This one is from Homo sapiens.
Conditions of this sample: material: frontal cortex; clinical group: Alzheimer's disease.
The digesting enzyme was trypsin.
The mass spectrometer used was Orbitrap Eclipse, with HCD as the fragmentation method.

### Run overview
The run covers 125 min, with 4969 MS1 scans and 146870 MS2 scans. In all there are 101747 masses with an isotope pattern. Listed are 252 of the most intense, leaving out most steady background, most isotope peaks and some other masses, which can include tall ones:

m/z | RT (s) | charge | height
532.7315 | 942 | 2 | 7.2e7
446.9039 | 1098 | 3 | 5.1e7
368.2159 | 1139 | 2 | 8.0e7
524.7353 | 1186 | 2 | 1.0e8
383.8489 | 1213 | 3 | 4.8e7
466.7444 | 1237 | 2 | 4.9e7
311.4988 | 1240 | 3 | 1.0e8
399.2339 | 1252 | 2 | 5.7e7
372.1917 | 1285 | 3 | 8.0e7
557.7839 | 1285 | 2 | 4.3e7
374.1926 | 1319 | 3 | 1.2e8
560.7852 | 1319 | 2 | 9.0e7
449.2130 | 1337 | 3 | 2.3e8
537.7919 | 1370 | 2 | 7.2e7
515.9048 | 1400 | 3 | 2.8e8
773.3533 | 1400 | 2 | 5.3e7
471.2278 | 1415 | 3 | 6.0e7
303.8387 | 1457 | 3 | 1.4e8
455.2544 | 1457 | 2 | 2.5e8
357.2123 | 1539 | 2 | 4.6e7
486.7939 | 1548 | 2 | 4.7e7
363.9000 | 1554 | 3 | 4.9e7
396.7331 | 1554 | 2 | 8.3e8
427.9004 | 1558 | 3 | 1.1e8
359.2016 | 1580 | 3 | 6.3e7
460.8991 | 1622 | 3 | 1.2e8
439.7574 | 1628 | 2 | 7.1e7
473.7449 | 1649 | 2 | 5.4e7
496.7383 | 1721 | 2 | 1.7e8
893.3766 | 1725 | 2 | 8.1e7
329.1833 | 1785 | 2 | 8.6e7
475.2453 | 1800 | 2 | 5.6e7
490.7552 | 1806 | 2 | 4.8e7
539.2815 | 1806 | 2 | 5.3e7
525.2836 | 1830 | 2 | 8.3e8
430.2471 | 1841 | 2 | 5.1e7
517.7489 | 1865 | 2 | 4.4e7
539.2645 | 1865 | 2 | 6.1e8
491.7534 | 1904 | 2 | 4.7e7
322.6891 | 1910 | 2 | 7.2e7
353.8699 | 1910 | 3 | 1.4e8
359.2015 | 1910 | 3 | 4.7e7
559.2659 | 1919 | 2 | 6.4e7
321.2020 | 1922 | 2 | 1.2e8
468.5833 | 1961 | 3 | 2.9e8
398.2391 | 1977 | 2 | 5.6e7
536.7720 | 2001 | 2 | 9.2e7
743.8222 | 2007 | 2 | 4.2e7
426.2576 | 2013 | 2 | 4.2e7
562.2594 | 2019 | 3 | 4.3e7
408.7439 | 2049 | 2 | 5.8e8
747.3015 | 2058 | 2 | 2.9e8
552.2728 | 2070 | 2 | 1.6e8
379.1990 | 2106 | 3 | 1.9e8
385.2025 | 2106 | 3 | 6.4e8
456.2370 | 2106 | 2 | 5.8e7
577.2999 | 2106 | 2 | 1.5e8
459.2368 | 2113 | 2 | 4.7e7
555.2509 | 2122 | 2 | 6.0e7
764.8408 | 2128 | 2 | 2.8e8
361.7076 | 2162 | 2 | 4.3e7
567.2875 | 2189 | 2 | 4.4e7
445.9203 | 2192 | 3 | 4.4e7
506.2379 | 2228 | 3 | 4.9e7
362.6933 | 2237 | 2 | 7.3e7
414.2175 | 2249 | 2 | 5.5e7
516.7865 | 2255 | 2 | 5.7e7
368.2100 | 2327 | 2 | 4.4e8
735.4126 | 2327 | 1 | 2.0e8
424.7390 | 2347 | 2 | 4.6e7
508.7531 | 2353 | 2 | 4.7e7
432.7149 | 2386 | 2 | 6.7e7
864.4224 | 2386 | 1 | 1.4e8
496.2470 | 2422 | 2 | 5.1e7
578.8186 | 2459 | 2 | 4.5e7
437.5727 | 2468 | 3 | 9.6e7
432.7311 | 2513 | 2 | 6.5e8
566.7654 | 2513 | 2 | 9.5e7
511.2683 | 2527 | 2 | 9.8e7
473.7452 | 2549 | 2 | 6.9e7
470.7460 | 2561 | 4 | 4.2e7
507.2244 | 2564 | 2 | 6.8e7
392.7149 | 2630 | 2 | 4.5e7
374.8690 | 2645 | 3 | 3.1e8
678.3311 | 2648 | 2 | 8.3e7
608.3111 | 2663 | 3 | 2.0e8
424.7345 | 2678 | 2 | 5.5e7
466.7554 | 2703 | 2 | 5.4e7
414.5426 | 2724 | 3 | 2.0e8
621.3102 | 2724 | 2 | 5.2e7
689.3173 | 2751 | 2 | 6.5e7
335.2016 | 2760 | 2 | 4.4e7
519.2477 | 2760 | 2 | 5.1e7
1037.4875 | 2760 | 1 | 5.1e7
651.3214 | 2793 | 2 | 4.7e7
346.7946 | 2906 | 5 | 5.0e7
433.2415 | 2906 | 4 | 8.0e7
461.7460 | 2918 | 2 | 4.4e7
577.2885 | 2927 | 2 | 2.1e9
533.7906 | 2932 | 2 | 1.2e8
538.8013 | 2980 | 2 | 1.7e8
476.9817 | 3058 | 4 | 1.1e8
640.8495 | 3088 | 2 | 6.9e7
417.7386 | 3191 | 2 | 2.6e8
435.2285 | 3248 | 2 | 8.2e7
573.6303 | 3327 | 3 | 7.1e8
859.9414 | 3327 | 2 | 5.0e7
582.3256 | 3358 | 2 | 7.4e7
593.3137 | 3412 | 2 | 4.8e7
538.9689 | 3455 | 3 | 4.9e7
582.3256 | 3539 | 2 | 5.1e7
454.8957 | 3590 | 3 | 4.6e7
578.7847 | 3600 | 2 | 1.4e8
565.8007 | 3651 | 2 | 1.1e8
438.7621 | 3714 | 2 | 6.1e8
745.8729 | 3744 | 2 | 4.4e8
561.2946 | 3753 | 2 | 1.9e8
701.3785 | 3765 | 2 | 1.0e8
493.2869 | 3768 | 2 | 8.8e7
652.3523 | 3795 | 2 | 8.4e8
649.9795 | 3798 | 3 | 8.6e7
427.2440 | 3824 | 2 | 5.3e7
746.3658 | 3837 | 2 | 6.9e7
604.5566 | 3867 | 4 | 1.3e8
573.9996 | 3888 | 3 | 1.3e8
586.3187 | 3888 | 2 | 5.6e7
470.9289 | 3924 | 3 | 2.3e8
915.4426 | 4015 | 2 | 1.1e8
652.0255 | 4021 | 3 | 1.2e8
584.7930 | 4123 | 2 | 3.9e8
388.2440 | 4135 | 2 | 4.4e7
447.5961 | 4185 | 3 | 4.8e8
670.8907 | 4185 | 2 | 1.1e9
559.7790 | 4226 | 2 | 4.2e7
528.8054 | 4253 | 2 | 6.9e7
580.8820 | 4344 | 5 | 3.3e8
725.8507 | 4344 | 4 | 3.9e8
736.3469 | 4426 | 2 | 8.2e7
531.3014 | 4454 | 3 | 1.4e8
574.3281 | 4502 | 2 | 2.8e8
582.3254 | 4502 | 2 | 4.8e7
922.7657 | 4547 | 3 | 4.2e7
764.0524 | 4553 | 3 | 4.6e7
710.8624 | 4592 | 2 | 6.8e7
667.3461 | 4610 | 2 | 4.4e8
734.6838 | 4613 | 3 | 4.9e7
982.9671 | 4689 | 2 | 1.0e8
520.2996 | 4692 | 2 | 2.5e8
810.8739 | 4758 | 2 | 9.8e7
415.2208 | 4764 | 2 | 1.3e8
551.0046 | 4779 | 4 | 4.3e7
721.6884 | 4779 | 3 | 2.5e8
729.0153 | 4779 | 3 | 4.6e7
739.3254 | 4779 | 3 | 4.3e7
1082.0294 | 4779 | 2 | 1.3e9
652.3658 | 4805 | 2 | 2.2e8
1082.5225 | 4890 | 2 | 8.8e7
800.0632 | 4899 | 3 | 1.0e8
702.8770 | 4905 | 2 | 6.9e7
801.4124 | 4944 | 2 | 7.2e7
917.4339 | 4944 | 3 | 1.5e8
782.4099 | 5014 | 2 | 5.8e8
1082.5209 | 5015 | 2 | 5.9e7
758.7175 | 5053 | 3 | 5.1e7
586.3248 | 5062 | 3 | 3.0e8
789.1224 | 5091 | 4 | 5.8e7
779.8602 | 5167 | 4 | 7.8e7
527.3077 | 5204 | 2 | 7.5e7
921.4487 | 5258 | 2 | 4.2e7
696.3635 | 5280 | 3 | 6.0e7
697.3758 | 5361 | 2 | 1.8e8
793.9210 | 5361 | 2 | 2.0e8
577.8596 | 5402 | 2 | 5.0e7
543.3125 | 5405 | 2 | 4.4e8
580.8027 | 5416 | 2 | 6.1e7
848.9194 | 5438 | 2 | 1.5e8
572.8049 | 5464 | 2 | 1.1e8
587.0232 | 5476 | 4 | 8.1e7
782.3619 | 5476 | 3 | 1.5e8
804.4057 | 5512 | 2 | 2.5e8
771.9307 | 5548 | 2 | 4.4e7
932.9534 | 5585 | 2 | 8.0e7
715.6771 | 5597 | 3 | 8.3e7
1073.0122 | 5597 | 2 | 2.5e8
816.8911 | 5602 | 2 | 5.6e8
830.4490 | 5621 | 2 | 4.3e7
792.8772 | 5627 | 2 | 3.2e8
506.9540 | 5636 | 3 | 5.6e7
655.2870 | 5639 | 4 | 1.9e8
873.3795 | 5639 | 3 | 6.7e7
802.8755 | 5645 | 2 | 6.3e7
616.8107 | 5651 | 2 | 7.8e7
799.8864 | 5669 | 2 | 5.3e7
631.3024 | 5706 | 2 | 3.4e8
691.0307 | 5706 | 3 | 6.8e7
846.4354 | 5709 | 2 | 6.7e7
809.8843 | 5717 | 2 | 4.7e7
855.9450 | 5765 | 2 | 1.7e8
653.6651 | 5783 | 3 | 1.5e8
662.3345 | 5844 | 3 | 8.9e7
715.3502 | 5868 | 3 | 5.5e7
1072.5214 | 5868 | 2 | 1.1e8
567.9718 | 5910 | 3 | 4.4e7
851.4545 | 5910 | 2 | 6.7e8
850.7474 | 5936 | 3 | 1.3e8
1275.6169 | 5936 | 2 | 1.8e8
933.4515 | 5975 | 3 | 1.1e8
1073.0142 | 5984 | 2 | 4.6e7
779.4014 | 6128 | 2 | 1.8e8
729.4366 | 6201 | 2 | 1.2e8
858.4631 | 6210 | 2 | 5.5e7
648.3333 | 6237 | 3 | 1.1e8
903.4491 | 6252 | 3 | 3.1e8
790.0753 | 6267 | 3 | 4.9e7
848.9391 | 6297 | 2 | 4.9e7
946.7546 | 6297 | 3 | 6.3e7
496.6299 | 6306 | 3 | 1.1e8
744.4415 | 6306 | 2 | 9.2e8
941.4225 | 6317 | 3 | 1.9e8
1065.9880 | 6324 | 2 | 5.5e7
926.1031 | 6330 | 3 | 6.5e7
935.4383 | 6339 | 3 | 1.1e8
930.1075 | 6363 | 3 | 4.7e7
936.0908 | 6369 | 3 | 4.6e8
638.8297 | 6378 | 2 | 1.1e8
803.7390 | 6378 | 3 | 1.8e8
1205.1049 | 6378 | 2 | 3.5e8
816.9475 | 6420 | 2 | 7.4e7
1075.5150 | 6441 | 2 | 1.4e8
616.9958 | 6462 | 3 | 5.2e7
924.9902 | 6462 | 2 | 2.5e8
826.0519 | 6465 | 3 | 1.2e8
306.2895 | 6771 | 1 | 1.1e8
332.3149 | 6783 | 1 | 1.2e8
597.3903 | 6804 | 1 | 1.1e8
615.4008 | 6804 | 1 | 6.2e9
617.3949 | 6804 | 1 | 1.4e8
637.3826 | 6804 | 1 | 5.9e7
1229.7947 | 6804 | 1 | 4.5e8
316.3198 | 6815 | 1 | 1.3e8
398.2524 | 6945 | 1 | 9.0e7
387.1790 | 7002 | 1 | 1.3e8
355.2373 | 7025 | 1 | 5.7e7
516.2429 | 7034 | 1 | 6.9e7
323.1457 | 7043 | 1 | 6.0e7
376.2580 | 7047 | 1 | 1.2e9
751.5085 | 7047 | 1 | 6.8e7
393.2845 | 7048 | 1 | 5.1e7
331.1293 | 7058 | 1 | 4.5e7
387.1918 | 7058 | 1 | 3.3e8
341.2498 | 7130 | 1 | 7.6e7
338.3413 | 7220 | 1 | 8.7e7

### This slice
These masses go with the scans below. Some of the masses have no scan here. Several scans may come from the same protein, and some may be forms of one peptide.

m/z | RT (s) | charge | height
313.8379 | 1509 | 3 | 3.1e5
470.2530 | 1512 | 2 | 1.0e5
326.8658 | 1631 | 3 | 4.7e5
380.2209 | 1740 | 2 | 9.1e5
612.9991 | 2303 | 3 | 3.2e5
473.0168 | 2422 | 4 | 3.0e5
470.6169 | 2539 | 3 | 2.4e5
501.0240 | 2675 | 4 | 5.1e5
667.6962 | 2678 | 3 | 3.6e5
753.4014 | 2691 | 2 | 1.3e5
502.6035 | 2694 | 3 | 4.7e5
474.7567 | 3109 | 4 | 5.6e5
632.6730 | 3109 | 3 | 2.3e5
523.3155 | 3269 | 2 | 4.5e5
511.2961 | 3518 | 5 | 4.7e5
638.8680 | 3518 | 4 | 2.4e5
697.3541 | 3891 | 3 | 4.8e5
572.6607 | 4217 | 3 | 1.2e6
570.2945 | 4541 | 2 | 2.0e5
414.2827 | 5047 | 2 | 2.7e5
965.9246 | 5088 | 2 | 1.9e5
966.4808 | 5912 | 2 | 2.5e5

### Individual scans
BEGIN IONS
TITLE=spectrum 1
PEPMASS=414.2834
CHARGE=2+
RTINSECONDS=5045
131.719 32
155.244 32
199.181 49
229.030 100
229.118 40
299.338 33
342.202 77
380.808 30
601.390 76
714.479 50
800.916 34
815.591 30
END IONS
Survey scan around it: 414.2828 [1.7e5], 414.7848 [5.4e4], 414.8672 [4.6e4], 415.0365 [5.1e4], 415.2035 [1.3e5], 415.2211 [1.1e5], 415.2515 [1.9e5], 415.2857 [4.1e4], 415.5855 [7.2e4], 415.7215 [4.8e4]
Assignments:
y5: 601.390
y6: 714.479
b3: 342.202
a2: 199.181
int LD: 229.118
Assignment: LLDILLK
Confidence: more likely than not
Source protein: WD repeat and FYVE domain-containing protein 3 (WDFY3, Q8IZQ1) (or a close relative), if the peptide is right

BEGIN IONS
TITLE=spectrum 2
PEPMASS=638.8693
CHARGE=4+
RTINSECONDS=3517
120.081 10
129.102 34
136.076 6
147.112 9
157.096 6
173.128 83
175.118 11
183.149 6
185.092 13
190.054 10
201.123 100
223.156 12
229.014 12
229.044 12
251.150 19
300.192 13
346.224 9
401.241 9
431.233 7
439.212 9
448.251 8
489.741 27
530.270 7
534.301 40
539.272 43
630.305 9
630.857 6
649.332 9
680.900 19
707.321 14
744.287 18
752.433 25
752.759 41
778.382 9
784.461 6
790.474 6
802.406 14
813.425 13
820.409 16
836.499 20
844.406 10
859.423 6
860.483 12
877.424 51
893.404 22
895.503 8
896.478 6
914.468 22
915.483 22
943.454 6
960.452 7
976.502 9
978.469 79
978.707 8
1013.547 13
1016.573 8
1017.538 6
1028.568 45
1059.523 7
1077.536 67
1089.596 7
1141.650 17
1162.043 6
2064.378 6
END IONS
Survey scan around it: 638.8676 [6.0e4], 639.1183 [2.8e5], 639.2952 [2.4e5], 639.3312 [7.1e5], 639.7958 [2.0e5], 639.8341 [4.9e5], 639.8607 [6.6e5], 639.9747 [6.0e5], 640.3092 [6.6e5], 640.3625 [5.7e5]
Assignments:
y1: 175.118
y7: 836.499
y12^2: 680.900
y20^3: 752.433
b2: 185.092
b19^2: 1028.568
a2: 157.096
Assignment: SPIPIRVETAQPAVEKPEIKPPR
Confidence: highly likely
Source protein: Band 4.1-like protein 4B (EPB41L4B, Q9H329)
Likely co-fragmented peptide: TVVTGIEM[Oxidation]FHK (2+), giving y1 147.112, b2 201.123, b3 300.192, b4 401.241, y5 707.321, y7 877.424, y8 978.469, y9 1077.536

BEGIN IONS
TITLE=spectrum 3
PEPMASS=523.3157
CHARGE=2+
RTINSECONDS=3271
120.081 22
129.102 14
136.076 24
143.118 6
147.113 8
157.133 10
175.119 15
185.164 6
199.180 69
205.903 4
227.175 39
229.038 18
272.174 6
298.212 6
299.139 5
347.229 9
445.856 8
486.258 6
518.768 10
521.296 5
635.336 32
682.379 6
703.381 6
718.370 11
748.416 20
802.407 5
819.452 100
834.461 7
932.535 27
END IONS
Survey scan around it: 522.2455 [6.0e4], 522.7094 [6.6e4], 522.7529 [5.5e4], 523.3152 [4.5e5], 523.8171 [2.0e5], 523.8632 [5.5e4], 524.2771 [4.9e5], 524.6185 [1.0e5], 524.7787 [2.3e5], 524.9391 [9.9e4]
Assignments:
y1: 147.113
y3: 347.229
y5: 521.296
y6: 635.336
y7: 748.416
y8: 819.452
y9: 932.535
b2: 227.175
b3: 298.212
y1-H2O: 129.102
b7-NH3: 682.379
a2: 199.180
Assignment: ILAINSSSLK
Confidence: almost certain
Source protein: Glutamate receptor-interacting protein 1 (GRIP1, Q9Y3R0)

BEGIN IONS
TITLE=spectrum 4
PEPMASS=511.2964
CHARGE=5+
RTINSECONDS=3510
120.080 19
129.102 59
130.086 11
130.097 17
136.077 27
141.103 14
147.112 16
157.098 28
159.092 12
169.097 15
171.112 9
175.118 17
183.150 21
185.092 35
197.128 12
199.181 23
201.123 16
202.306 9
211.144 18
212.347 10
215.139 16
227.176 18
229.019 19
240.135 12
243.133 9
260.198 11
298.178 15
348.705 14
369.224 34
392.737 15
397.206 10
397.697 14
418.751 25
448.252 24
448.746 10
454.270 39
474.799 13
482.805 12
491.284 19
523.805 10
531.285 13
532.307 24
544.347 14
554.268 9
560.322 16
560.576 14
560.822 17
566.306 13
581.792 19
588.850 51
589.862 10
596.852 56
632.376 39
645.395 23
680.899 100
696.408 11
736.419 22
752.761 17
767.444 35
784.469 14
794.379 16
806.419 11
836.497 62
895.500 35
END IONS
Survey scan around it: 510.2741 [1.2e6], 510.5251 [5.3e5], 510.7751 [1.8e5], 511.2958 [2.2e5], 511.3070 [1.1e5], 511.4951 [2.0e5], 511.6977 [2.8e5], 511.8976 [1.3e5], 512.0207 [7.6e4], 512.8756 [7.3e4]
Same neutral mass as scan 2, in a different charge state and at about the same time. Recurring here: that scan's b2, y1, y7 and y12^2.
Assignments:
y1: 175.118
y3: 369.224
y7: 836.497
y7^2: 418.751
y8^2: 482.805
y10^2: 596.852
y11^2: 632.376
y12^2: 680.899
y12^3: 454.270
y16^2: 895.500
b2: 185.092
b3: 298.178
y13-NH3^2: 736.419
b10-H2O^2: 523.805
a2: 157.098
int PAVE: 397.206
int PIRVET: 696.408
Assignment: SPIPIRVETAQPAVEKPEIKPPR
Confidence: highly likely
Source protein: Band 4.1-like protein 4B (EPB41L4B, Q9H329)

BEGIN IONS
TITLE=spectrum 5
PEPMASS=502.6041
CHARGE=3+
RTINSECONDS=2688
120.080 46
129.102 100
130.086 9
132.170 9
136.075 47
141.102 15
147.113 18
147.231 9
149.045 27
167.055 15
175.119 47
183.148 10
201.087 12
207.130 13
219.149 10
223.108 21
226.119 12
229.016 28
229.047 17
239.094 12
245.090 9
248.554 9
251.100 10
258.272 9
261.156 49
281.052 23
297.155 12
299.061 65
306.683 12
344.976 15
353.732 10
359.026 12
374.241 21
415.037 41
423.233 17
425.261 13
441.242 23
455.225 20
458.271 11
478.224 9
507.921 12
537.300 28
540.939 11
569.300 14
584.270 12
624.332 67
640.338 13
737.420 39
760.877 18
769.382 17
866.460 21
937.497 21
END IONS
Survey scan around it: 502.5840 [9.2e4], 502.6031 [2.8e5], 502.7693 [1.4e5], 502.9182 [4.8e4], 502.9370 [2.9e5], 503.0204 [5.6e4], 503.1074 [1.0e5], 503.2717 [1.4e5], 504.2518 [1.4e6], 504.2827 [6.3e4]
Assignments:
y1: 147.113
y2: 261.156
y3: 374.241
y4: 537.300
y5: 624.332
y6: 737.420
y7: 866.460
y8: 937.497
b5: 441.242
b6: 569.300
b7: 640.338
b8: 769.382
y1-H2O: 129.102
y1-NH3: 130.086
b5-H2O: 423.233
int PAQ: 297.155
Y immonium: 136.075
Assignment: GKSPAQAELSYLNK
Confidence: almost certain
Source protein: Band 4.1-like protein 4B (EPB41L4B, Q9H329)

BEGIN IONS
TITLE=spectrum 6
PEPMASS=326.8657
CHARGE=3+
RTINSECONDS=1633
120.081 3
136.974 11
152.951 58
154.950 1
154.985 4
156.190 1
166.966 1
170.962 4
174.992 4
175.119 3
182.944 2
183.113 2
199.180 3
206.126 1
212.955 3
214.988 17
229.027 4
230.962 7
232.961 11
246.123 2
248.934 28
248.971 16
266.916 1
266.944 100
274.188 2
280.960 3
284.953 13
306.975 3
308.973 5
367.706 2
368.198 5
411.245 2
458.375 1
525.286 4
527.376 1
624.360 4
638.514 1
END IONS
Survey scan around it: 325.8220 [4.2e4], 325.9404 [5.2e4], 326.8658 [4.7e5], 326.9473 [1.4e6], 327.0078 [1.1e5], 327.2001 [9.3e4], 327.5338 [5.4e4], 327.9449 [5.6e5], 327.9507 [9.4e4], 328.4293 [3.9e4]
Assignments:
y1: 175.119
y2: 274.188
y3: 411.245
y3^2: 206.126
y4: 525.286
y5: 624.360
y6-NH3^2: 368.198
a2: 199.180
Assignment: LLQVNHVR
Confidence: highly likely
Source protein: Glutamate receptor-interacting protein 1 (GRIP1, Q9Y3R0)

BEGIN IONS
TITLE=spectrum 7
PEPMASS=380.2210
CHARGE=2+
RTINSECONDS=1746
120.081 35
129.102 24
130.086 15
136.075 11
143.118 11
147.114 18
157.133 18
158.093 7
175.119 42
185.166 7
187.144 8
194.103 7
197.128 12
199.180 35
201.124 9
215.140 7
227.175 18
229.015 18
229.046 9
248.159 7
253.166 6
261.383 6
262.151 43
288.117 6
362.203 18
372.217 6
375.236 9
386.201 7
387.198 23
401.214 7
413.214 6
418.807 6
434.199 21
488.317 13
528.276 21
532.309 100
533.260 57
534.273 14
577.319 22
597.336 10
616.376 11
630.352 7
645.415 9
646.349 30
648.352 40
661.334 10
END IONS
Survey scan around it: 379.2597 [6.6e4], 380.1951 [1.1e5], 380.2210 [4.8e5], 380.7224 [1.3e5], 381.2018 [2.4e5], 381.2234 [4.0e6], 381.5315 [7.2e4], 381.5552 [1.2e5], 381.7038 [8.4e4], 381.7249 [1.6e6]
Assignments:
y1: 175.119
y2: 262.151
y4: 434.199
y5: 533.260
y6: 646.349
b2: 227.175
y1-NH3: 158.093
a2: 199.180
Assignment: ILVGDSR
Confidence: highly likely
Other contenders: LLVGDSR, less likely
Source protein: WD repeat and FYVE domain-containing protein 3 (WDFY3, Q8IZQ1) (or a close relative)

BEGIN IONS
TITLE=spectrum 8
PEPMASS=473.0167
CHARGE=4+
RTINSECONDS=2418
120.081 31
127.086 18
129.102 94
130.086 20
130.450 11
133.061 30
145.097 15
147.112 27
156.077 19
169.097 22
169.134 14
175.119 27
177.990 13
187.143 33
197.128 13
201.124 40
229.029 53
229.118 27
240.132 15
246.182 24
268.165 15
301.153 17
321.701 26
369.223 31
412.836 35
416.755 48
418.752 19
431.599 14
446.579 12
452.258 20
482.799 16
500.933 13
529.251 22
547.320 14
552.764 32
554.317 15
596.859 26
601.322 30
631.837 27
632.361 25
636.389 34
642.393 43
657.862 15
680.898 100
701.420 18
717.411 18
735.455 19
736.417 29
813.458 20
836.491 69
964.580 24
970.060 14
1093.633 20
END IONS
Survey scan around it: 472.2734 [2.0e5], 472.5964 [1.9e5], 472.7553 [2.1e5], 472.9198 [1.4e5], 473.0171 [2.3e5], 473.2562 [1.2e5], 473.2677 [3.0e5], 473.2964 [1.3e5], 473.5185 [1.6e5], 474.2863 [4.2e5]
Against scan 4, the neutral mass is about 663.41 Da lighter. The peaks in common include that scan's y1, y3, y7, y7^2, y8^2, y10^2 and y12^2.
Assignments:
y1: 175.119
y3: 369.223
y7: 836.491
y7^2: 418.752
y8^2: 482.799
y9: 1093.633
y9^2: 547.320
y10^2: 596.859
y12^2: 680.898
y15^3: 554.317
b2: 229.118
y13-NH3^2: 736.417
a2: 201.124
int PAV: 268.165
Assignment: VETAQPAVEKPEIKPPR
Confidence: almost certain
Source protein: Band 4.1-like protein 4B (EPB41L4B, Q9H329)

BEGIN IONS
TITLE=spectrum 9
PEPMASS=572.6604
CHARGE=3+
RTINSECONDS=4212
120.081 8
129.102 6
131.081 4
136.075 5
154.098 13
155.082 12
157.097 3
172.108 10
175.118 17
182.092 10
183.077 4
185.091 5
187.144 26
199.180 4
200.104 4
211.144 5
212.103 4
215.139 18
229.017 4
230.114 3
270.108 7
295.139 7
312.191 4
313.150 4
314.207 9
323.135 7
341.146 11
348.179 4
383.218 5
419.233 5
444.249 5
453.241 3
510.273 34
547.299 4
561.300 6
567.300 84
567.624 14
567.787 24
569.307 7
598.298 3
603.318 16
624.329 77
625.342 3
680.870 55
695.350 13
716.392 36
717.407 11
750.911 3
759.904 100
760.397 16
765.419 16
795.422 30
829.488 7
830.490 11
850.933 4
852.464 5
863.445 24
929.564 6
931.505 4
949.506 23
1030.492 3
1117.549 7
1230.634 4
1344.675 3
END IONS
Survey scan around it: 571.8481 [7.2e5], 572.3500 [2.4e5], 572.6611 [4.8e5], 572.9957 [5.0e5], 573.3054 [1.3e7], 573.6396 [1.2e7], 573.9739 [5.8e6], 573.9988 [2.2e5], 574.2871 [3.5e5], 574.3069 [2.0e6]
Assignments:
y5: 569.307
y7: 765.419
y7^2: 383.218
y8: 852.464
y9: 949.506
b2: 215.139
b4: 444.249
y1-H2O: 129.102
y9-H2O: 931.505
a2: 187.144
Assignment: TLQTPLLPSPVADHVK
Confidence: highly likely
Source protein: Band 4.1-like protein 4B (EPB41L4B, Q9H329)

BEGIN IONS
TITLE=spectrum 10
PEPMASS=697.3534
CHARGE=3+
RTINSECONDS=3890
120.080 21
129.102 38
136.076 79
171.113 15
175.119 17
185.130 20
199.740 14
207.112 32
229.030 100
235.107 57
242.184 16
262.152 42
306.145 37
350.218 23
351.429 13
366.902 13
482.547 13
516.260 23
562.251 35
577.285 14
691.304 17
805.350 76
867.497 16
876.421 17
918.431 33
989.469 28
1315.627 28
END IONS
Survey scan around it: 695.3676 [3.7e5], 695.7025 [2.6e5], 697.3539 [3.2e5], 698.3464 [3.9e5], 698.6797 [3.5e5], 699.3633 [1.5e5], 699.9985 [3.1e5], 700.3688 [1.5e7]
Assignments:
y1: 175.119
y2: 262.152
y5: 562.251
y6: 691.304
y7: 805.350
y8: 918.431
y9: 989.469
y12: 1315.627
b2: 235.107
b3: 306.145
a2: 207.112
int AL: 185.130
Y immonium: 136.076
Assignment: YAALLKDPTQALNEQGDSR
Confidence: almost certain
Source protein: WD repeat and FYVE domain-containing protein 3 (WDFY3, Q8IZQ1)

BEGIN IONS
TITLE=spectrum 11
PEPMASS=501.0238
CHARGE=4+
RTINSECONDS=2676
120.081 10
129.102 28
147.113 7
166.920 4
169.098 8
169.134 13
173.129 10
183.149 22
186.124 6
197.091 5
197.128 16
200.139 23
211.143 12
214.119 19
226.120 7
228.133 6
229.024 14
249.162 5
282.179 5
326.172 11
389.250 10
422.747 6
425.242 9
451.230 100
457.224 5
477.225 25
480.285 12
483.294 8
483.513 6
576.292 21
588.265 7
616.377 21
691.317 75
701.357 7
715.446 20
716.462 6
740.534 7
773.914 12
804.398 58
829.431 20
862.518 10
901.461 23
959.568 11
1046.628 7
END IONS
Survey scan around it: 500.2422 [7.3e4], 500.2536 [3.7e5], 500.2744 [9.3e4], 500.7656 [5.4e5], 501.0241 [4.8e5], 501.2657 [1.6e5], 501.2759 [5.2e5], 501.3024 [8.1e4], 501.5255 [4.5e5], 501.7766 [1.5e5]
Assignments:
y1: 147.113
y3: 389.250
y5: 616.377
y6: 715.446
y7: 862.518
y8: 959.568
y8^2: 480.285
y14^2: 773.914
b2: 214.119
y1-H2O: 129.102
y15-NH3^2: 829.431
b2-NH3: 197.091
a2: 186.124
F immonium: 120.081
Assignment: VNIQGGKEESPFVNINKK
Confidence: highly likely
Source protein: Band 4.1-like protein 4B (EPB41L4B, Q9H329)
Likely co-fragmented peptide: VPLDVAC[Carbamidomethyl]AR (2+), giving b2 197.128, b4 425.242, y4 477.225, y5 576.292, y6 691.317, y7 804.398, y8 901.461

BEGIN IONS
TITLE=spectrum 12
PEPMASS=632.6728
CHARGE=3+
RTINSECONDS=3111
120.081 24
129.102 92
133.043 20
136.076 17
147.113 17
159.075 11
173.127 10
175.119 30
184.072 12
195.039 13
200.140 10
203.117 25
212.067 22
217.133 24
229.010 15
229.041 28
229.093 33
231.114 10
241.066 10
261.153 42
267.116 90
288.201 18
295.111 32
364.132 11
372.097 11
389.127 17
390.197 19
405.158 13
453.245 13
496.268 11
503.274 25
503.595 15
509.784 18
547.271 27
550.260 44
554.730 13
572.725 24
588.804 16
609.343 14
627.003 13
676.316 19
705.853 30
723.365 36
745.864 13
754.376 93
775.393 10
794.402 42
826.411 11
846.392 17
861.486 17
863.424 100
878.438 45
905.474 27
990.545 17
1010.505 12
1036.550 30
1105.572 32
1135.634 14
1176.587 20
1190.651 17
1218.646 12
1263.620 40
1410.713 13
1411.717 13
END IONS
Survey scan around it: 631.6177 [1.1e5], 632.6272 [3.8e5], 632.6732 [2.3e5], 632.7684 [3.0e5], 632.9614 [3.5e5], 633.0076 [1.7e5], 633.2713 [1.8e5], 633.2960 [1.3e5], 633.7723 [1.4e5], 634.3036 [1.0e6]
Assignments:
y1: 175.119
y4: 550.260
y8: 905.474
y8^2: 453.245
y9^2: 509.784
b6: 609.343
b9: 878.438
b10^2: 496.268
b12: 1105.572
b13: 1218.646
y4-NH3^2: 267.116
y16-NH3^2: 826.411
a2: 200.140
a13: 1190.651
precursor-NH3^3: 627.003
Y immonium: 136.076
Assignment: NIRPAGPGDLGGLKPYDR
Confidence: highly likely
Source protein: Glutamate receptor-interacting protein 1 (GRIP1, Q9Y3R0)

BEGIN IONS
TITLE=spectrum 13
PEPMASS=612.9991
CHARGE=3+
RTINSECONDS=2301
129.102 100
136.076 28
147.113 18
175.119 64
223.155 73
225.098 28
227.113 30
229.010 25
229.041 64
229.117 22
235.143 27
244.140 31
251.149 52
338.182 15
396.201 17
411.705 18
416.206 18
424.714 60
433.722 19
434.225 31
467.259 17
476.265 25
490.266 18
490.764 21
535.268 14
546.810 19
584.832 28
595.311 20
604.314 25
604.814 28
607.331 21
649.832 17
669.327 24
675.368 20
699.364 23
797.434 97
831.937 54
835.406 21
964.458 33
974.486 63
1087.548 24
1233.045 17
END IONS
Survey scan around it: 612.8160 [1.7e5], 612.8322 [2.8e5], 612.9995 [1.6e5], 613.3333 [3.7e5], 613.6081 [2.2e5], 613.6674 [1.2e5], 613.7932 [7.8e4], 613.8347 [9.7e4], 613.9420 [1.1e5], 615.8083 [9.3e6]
Assignments:
y1: 175.119
y7: 669.327
y12^2: 649.832
y13^2: 699.364
y15^2: 797.434
b2: 244.140
b10^2: 584.832
b16^2: 831.937
b2-NH3: 227.113
int C[Carbamidomethyl]VR: 416.206
Assignment: SRPVVITC[Carbamidomethyl]VRPGGPADR
Confidence: highly likely
Source protein: Glutamate receptor-interacting protein 1 (GRIP1, Q9Y3R0)

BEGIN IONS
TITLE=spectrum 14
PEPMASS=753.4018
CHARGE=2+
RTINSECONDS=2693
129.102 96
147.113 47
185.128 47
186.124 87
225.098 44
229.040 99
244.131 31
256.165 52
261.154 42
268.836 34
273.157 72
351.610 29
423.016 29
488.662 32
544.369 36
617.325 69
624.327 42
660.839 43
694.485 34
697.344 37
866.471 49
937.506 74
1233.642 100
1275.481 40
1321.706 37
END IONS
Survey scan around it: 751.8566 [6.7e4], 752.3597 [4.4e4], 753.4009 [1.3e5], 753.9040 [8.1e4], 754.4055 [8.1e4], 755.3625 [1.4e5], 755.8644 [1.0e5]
Same neutral mass as scan 5, at another charge and at about the same time. The peaks in common include scan 5's y1, y2, y5, y7 and y8.
Assignments:
y1: 147.113
y2: 261.154
y5: 624.327
y7: 866.471
y8: 937.506
y11: 1233.642
y11^2: 617.325
y12^2: 660.839
b2: 186.124
b3: 273.157
y1-H2O: 129.102
y2-NH3: 244.131
Assignment: GKSPAQAELSYLNK
Confidence: almost certain
Source protein: Band 4.1-like protein 4B (EPB41L4B, Q9H329)

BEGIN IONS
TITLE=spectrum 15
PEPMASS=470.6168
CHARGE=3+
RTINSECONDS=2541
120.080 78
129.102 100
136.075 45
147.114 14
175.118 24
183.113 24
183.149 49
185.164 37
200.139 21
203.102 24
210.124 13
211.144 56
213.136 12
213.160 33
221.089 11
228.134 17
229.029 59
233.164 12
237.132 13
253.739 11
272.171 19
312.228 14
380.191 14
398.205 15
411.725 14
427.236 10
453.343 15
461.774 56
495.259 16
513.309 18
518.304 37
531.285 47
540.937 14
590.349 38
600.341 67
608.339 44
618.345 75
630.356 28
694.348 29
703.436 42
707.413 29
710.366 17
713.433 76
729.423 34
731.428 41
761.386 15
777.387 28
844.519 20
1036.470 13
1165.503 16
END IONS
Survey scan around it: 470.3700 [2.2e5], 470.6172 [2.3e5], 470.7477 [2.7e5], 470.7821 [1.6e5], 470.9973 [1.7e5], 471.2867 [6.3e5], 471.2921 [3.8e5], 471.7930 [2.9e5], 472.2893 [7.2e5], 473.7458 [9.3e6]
Assignments:
y1: 147.114
y5: 590.349
y6: 703.436
b4: 398.205
b5: 495.259
b6: 608.339
b7: 707.413
y1-H2O: 129.102
b4-H2O: 380.191
Assignment: KPGDPLVISDIKK
Confidence: highly likely
Source protein: Glutamate receptor-interacting protein 1 (GRIP1, Q9Y3R0)

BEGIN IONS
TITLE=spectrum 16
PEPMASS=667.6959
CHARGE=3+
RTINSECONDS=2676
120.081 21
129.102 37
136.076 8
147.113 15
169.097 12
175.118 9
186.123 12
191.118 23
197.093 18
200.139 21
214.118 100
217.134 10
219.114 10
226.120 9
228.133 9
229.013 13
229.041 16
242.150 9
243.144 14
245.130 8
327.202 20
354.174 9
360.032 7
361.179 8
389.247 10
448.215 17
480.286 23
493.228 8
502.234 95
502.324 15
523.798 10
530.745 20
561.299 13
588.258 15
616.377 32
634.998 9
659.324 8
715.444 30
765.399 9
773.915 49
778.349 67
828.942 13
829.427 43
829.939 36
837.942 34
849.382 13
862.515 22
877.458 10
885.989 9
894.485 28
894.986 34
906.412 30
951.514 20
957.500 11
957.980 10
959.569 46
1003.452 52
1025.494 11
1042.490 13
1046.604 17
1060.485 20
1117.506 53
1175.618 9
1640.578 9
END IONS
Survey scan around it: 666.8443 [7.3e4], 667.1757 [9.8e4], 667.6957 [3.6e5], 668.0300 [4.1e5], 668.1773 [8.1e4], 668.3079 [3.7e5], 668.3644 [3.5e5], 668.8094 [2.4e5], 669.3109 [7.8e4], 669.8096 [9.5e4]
The same neutral mass as scan 11, at another charge and at about the same time. Shared peaks include scan 11's y1, y3, y5, y6, y7, y8, y8^2 and y14^2.
Assignments:
y1: 147.113
y3: 389.247
y5: 616.377
y6: 715.444
y7: 862.515
y8: 959.569
y8^2: 480.286
y9: 1046.604
y9^2: 523.798
y14^2: 773.915
y15^2: 837.942
y16^2: 894.485
y17^2: 951.514
b2: 214.118
b3: 327.202
y1-H2O: 129.102
y14-NH3^2: 765.399
y15-H2O^2: 828.942
y15-NH3^2: 829.427
b2-NH3: 197.093
b10-NH3: 1025.494
a2: 186.123
int NI-CO: 200.139
int PF-CO: 217.134
int NI: 228.133
int IQ: 242.150
int NK: 243.144
int PF: 245.130
F immonium: 120.081
y16^2 13C: 894.986
Assignment: VNIQGGKEESPFVNINKK
Confidence: almost certain
Source protein: Band 4.1-like protein 4B (EPB41L4B, Q9H329)
Likely co-fragmented peptide: AFGGPGAGC[Carbamidomethyl]ISEGR (2+), giving y1 175.118, b2 219.114, y4 448.215, y5 561.299, y7 778.349, y8 849.382, y9 906.412, y11 1060.485, y12 1117.506

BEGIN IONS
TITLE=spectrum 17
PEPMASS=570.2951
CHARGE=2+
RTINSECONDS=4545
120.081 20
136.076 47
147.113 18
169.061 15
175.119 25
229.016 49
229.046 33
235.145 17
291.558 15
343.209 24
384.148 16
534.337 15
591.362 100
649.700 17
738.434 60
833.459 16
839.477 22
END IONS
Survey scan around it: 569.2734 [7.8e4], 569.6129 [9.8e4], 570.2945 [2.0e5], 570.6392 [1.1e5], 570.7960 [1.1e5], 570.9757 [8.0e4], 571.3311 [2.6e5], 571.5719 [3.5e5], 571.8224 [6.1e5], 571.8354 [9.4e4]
Assignments:
y1: 175.119
y4: 534.337
y5: 591.362
y6: 738.434
y7: 839.477
b2-H2O: 169.061
b4-H2O: 384.148
F immonium: 120.081
Assignment: EGNTFGFVIR
Confidence: almost certain
Source protein: Glutamate receptor-interacting protein 1 (GRIP1, Q9Y3R0)

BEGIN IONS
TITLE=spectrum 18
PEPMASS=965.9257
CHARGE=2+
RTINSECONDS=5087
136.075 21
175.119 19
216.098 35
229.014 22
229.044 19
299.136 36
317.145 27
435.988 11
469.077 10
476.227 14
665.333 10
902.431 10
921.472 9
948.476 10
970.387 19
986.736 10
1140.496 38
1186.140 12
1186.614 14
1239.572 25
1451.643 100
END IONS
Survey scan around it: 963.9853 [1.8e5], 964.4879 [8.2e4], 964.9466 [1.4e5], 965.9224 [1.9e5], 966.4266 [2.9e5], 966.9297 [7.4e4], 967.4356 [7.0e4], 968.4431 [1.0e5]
Assignments:
y1: 175.119
y3: 476.227
y7: 970.387
y9: 1140.496
y10: 1239.572
y12: 1451.643
b2: 216.098
b3: 317.145
b3-H2O: 299.136
Y immonium: 136.075
Assignment: SQTYPDVGLSYEDWDR
Confidence: almost certain
Source protein: Glutamate receptor-interacting protein 1 (GRIP1, Q9Y3R0)

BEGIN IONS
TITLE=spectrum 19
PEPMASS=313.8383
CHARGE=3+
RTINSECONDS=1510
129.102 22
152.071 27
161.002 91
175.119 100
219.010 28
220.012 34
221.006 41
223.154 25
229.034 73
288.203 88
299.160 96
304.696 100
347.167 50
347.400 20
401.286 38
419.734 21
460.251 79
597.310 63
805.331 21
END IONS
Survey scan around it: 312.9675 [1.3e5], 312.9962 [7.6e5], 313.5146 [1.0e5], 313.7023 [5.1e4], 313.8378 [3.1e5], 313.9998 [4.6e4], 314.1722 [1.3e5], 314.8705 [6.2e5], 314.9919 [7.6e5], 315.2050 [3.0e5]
Assignments:
y1: 175.119
y3: 347.167
y4: 460.251
y5: 597.310
y5^2: 299.160
y8^2: 419.734
Assignment: TGAIHIGDR
Confidence: almost certain
Source protein: Glutamate receptor-interacting protein 1 (GRIP1, Q9Y3R0)

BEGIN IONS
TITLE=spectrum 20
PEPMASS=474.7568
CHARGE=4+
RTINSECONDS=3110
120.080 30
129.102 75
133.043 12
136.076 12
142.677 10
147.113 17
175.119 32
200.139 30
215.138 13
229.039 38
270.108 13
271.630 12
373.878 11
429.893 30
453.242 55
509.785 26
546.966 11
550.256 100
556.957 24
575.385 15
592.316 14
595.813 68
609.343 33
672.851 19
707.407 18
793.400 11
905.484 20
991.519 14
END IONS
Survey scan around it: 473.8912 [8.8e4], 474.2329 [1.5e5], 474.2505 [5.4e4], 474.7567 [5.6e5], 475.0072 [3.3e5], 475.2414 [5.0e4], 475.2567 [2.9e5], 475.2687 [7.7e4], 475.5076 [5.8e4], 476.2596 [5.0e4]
Same neutral mass as scan 12, in a different charge state and at about the same time. Shared peaks include scan 12's b6, y1, y4, y8, y8^2 and y9^2.
Assignments:
y1: 175.119
y4: 550.256
y8: 905.484
y8^2: 453.242
y9^2: 509.785
y11^2: 595.813
y12^3: 429.893
y13^2: 672.851
y16^3: 556.957
b6: 609.343
b10: 991.519
b6-NH3: 592.316
a2: 200.139
int PGD: 270.108
Y immonium: 136.076
Assignment: NIRPAGPGDLGGLKPYDR
Confidence: highly likely
Source protein: Glutamate receptor-interacting protein 1 (GRIP1, Q9Y3R0)

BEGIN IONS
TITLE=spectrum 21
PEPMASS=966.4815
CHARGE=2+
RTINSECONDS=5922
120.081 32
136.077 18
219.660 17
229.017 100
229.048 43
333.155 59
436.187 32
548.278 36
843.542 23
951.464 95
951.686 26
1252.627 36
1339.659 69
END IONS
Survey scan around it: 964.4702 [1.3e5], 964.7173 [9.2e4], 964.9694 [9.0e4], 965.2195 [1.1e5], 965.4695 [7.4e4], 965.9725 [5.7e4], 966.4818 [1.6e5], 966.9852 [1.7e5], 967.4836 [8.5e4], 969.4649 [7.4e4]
Assignments:
y3: 436.187
y8: 951.464
y11: 1252.627
y12: 1339.659
b3: 333.155
F immonium: 120.081
Assignment: FGQFISSTLPTFAVC[Carbamidomethyl]EK
Confidence: highly likely
Source protein: WD repeat and FYVE domain-containing protein 3 (WDFY3, Q8IZQ1)

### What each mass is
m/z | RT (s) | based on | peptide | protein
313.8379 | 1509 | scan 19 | TGAIHIGDR | GRIP1
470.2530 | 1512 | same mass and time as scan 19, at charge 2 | TGAIHIGDR | GRIP1
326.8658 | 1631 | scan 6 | LLQVNHVR | GRIP1
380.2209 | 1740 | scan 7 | ILVGDSR | WDFY3 (or a close relative)
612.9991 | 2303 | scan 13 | SRPVVITC[Carbamidomethyl]VRPGGPADR | GRIP1
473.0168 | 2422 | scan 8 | VETAQPAVEKPEIKPPR | EPB41L4B
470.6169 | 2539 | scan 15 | KPGDPLVISDIKK | GRIP1
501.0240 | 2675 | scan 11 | VNIQGGKEESPFVNINKK | EPB41L4B
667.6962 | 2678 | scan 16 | VNIQGGKEESPFVNINKK | EPB41L4B
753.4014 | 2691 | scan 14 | GKSPAQAELSYLNK | EPB41L4B
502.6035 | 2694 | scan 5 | GKSPAQAELSYLNK | EPB41L4B
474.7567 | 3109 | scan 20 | NIRPAGPGDLGGLKPYDR | GRIP1
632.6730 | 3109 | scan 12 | NIRPAGPGDLGGLKPYDR | GRIP1
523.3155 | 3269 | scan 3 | ILAINSSSLK | GRIP1
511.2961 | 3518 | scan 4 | SPIPIRVETAQPAVEKPEIKPPR | EPB41L4B
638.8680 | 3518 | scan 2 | SPIPIRVETAQPAVEKPEIKPPR | EPB41L4B
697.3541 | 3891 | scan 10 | YAALLKDPTQALNEQGDSR | WDFY3
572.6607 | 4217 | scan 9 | TLQTPLLPSPVADHVK | EPB41L4B
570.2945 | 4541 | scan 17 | EGNTFGFVIR | GRIP1
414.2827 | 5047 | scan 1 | LLDILLK (uncertain) | WDFY3 (or a close relative), if the peptide is right
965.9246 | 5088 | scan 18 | SQTYPDVGLSYEDWDR | GRIP1
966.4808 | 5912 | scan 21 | FGQFISSTLPTFAVC[Carbamidomethyl]EK | WDFY3

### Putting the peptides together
- Scans 2, 4, 5, 8, 9, 11, 14 and 16: 5 peptides of Band 4.1-like protein 4B (EPB41L4B, Q9H329). These scans cover residues 252-265, 594-609, 623-640 and 650-672 of its 900 residues.
- Scans 3, 6, 12, 13, 15, 17, 18, 19 and 20: 8 peptides of Glutamate receptor-interacting protein 1 (GRIP1, Q9Y3R0). These scans cover residues 158-167, 177-193, 595-607, 711-729, 854-869 and 1033-1058 of its 1128 residues.
- Scans 7, 10 and 21: 3 peptides of WD repeat and FYVE domain-containing protein 3 (WDFY3, Q8IZQ1). These scans cover residues 516-534, 1586-1602 and 3425-3431 of its 3526 residues. 1 of the peptides could also come from a close relative. Scan 1 may belong here too.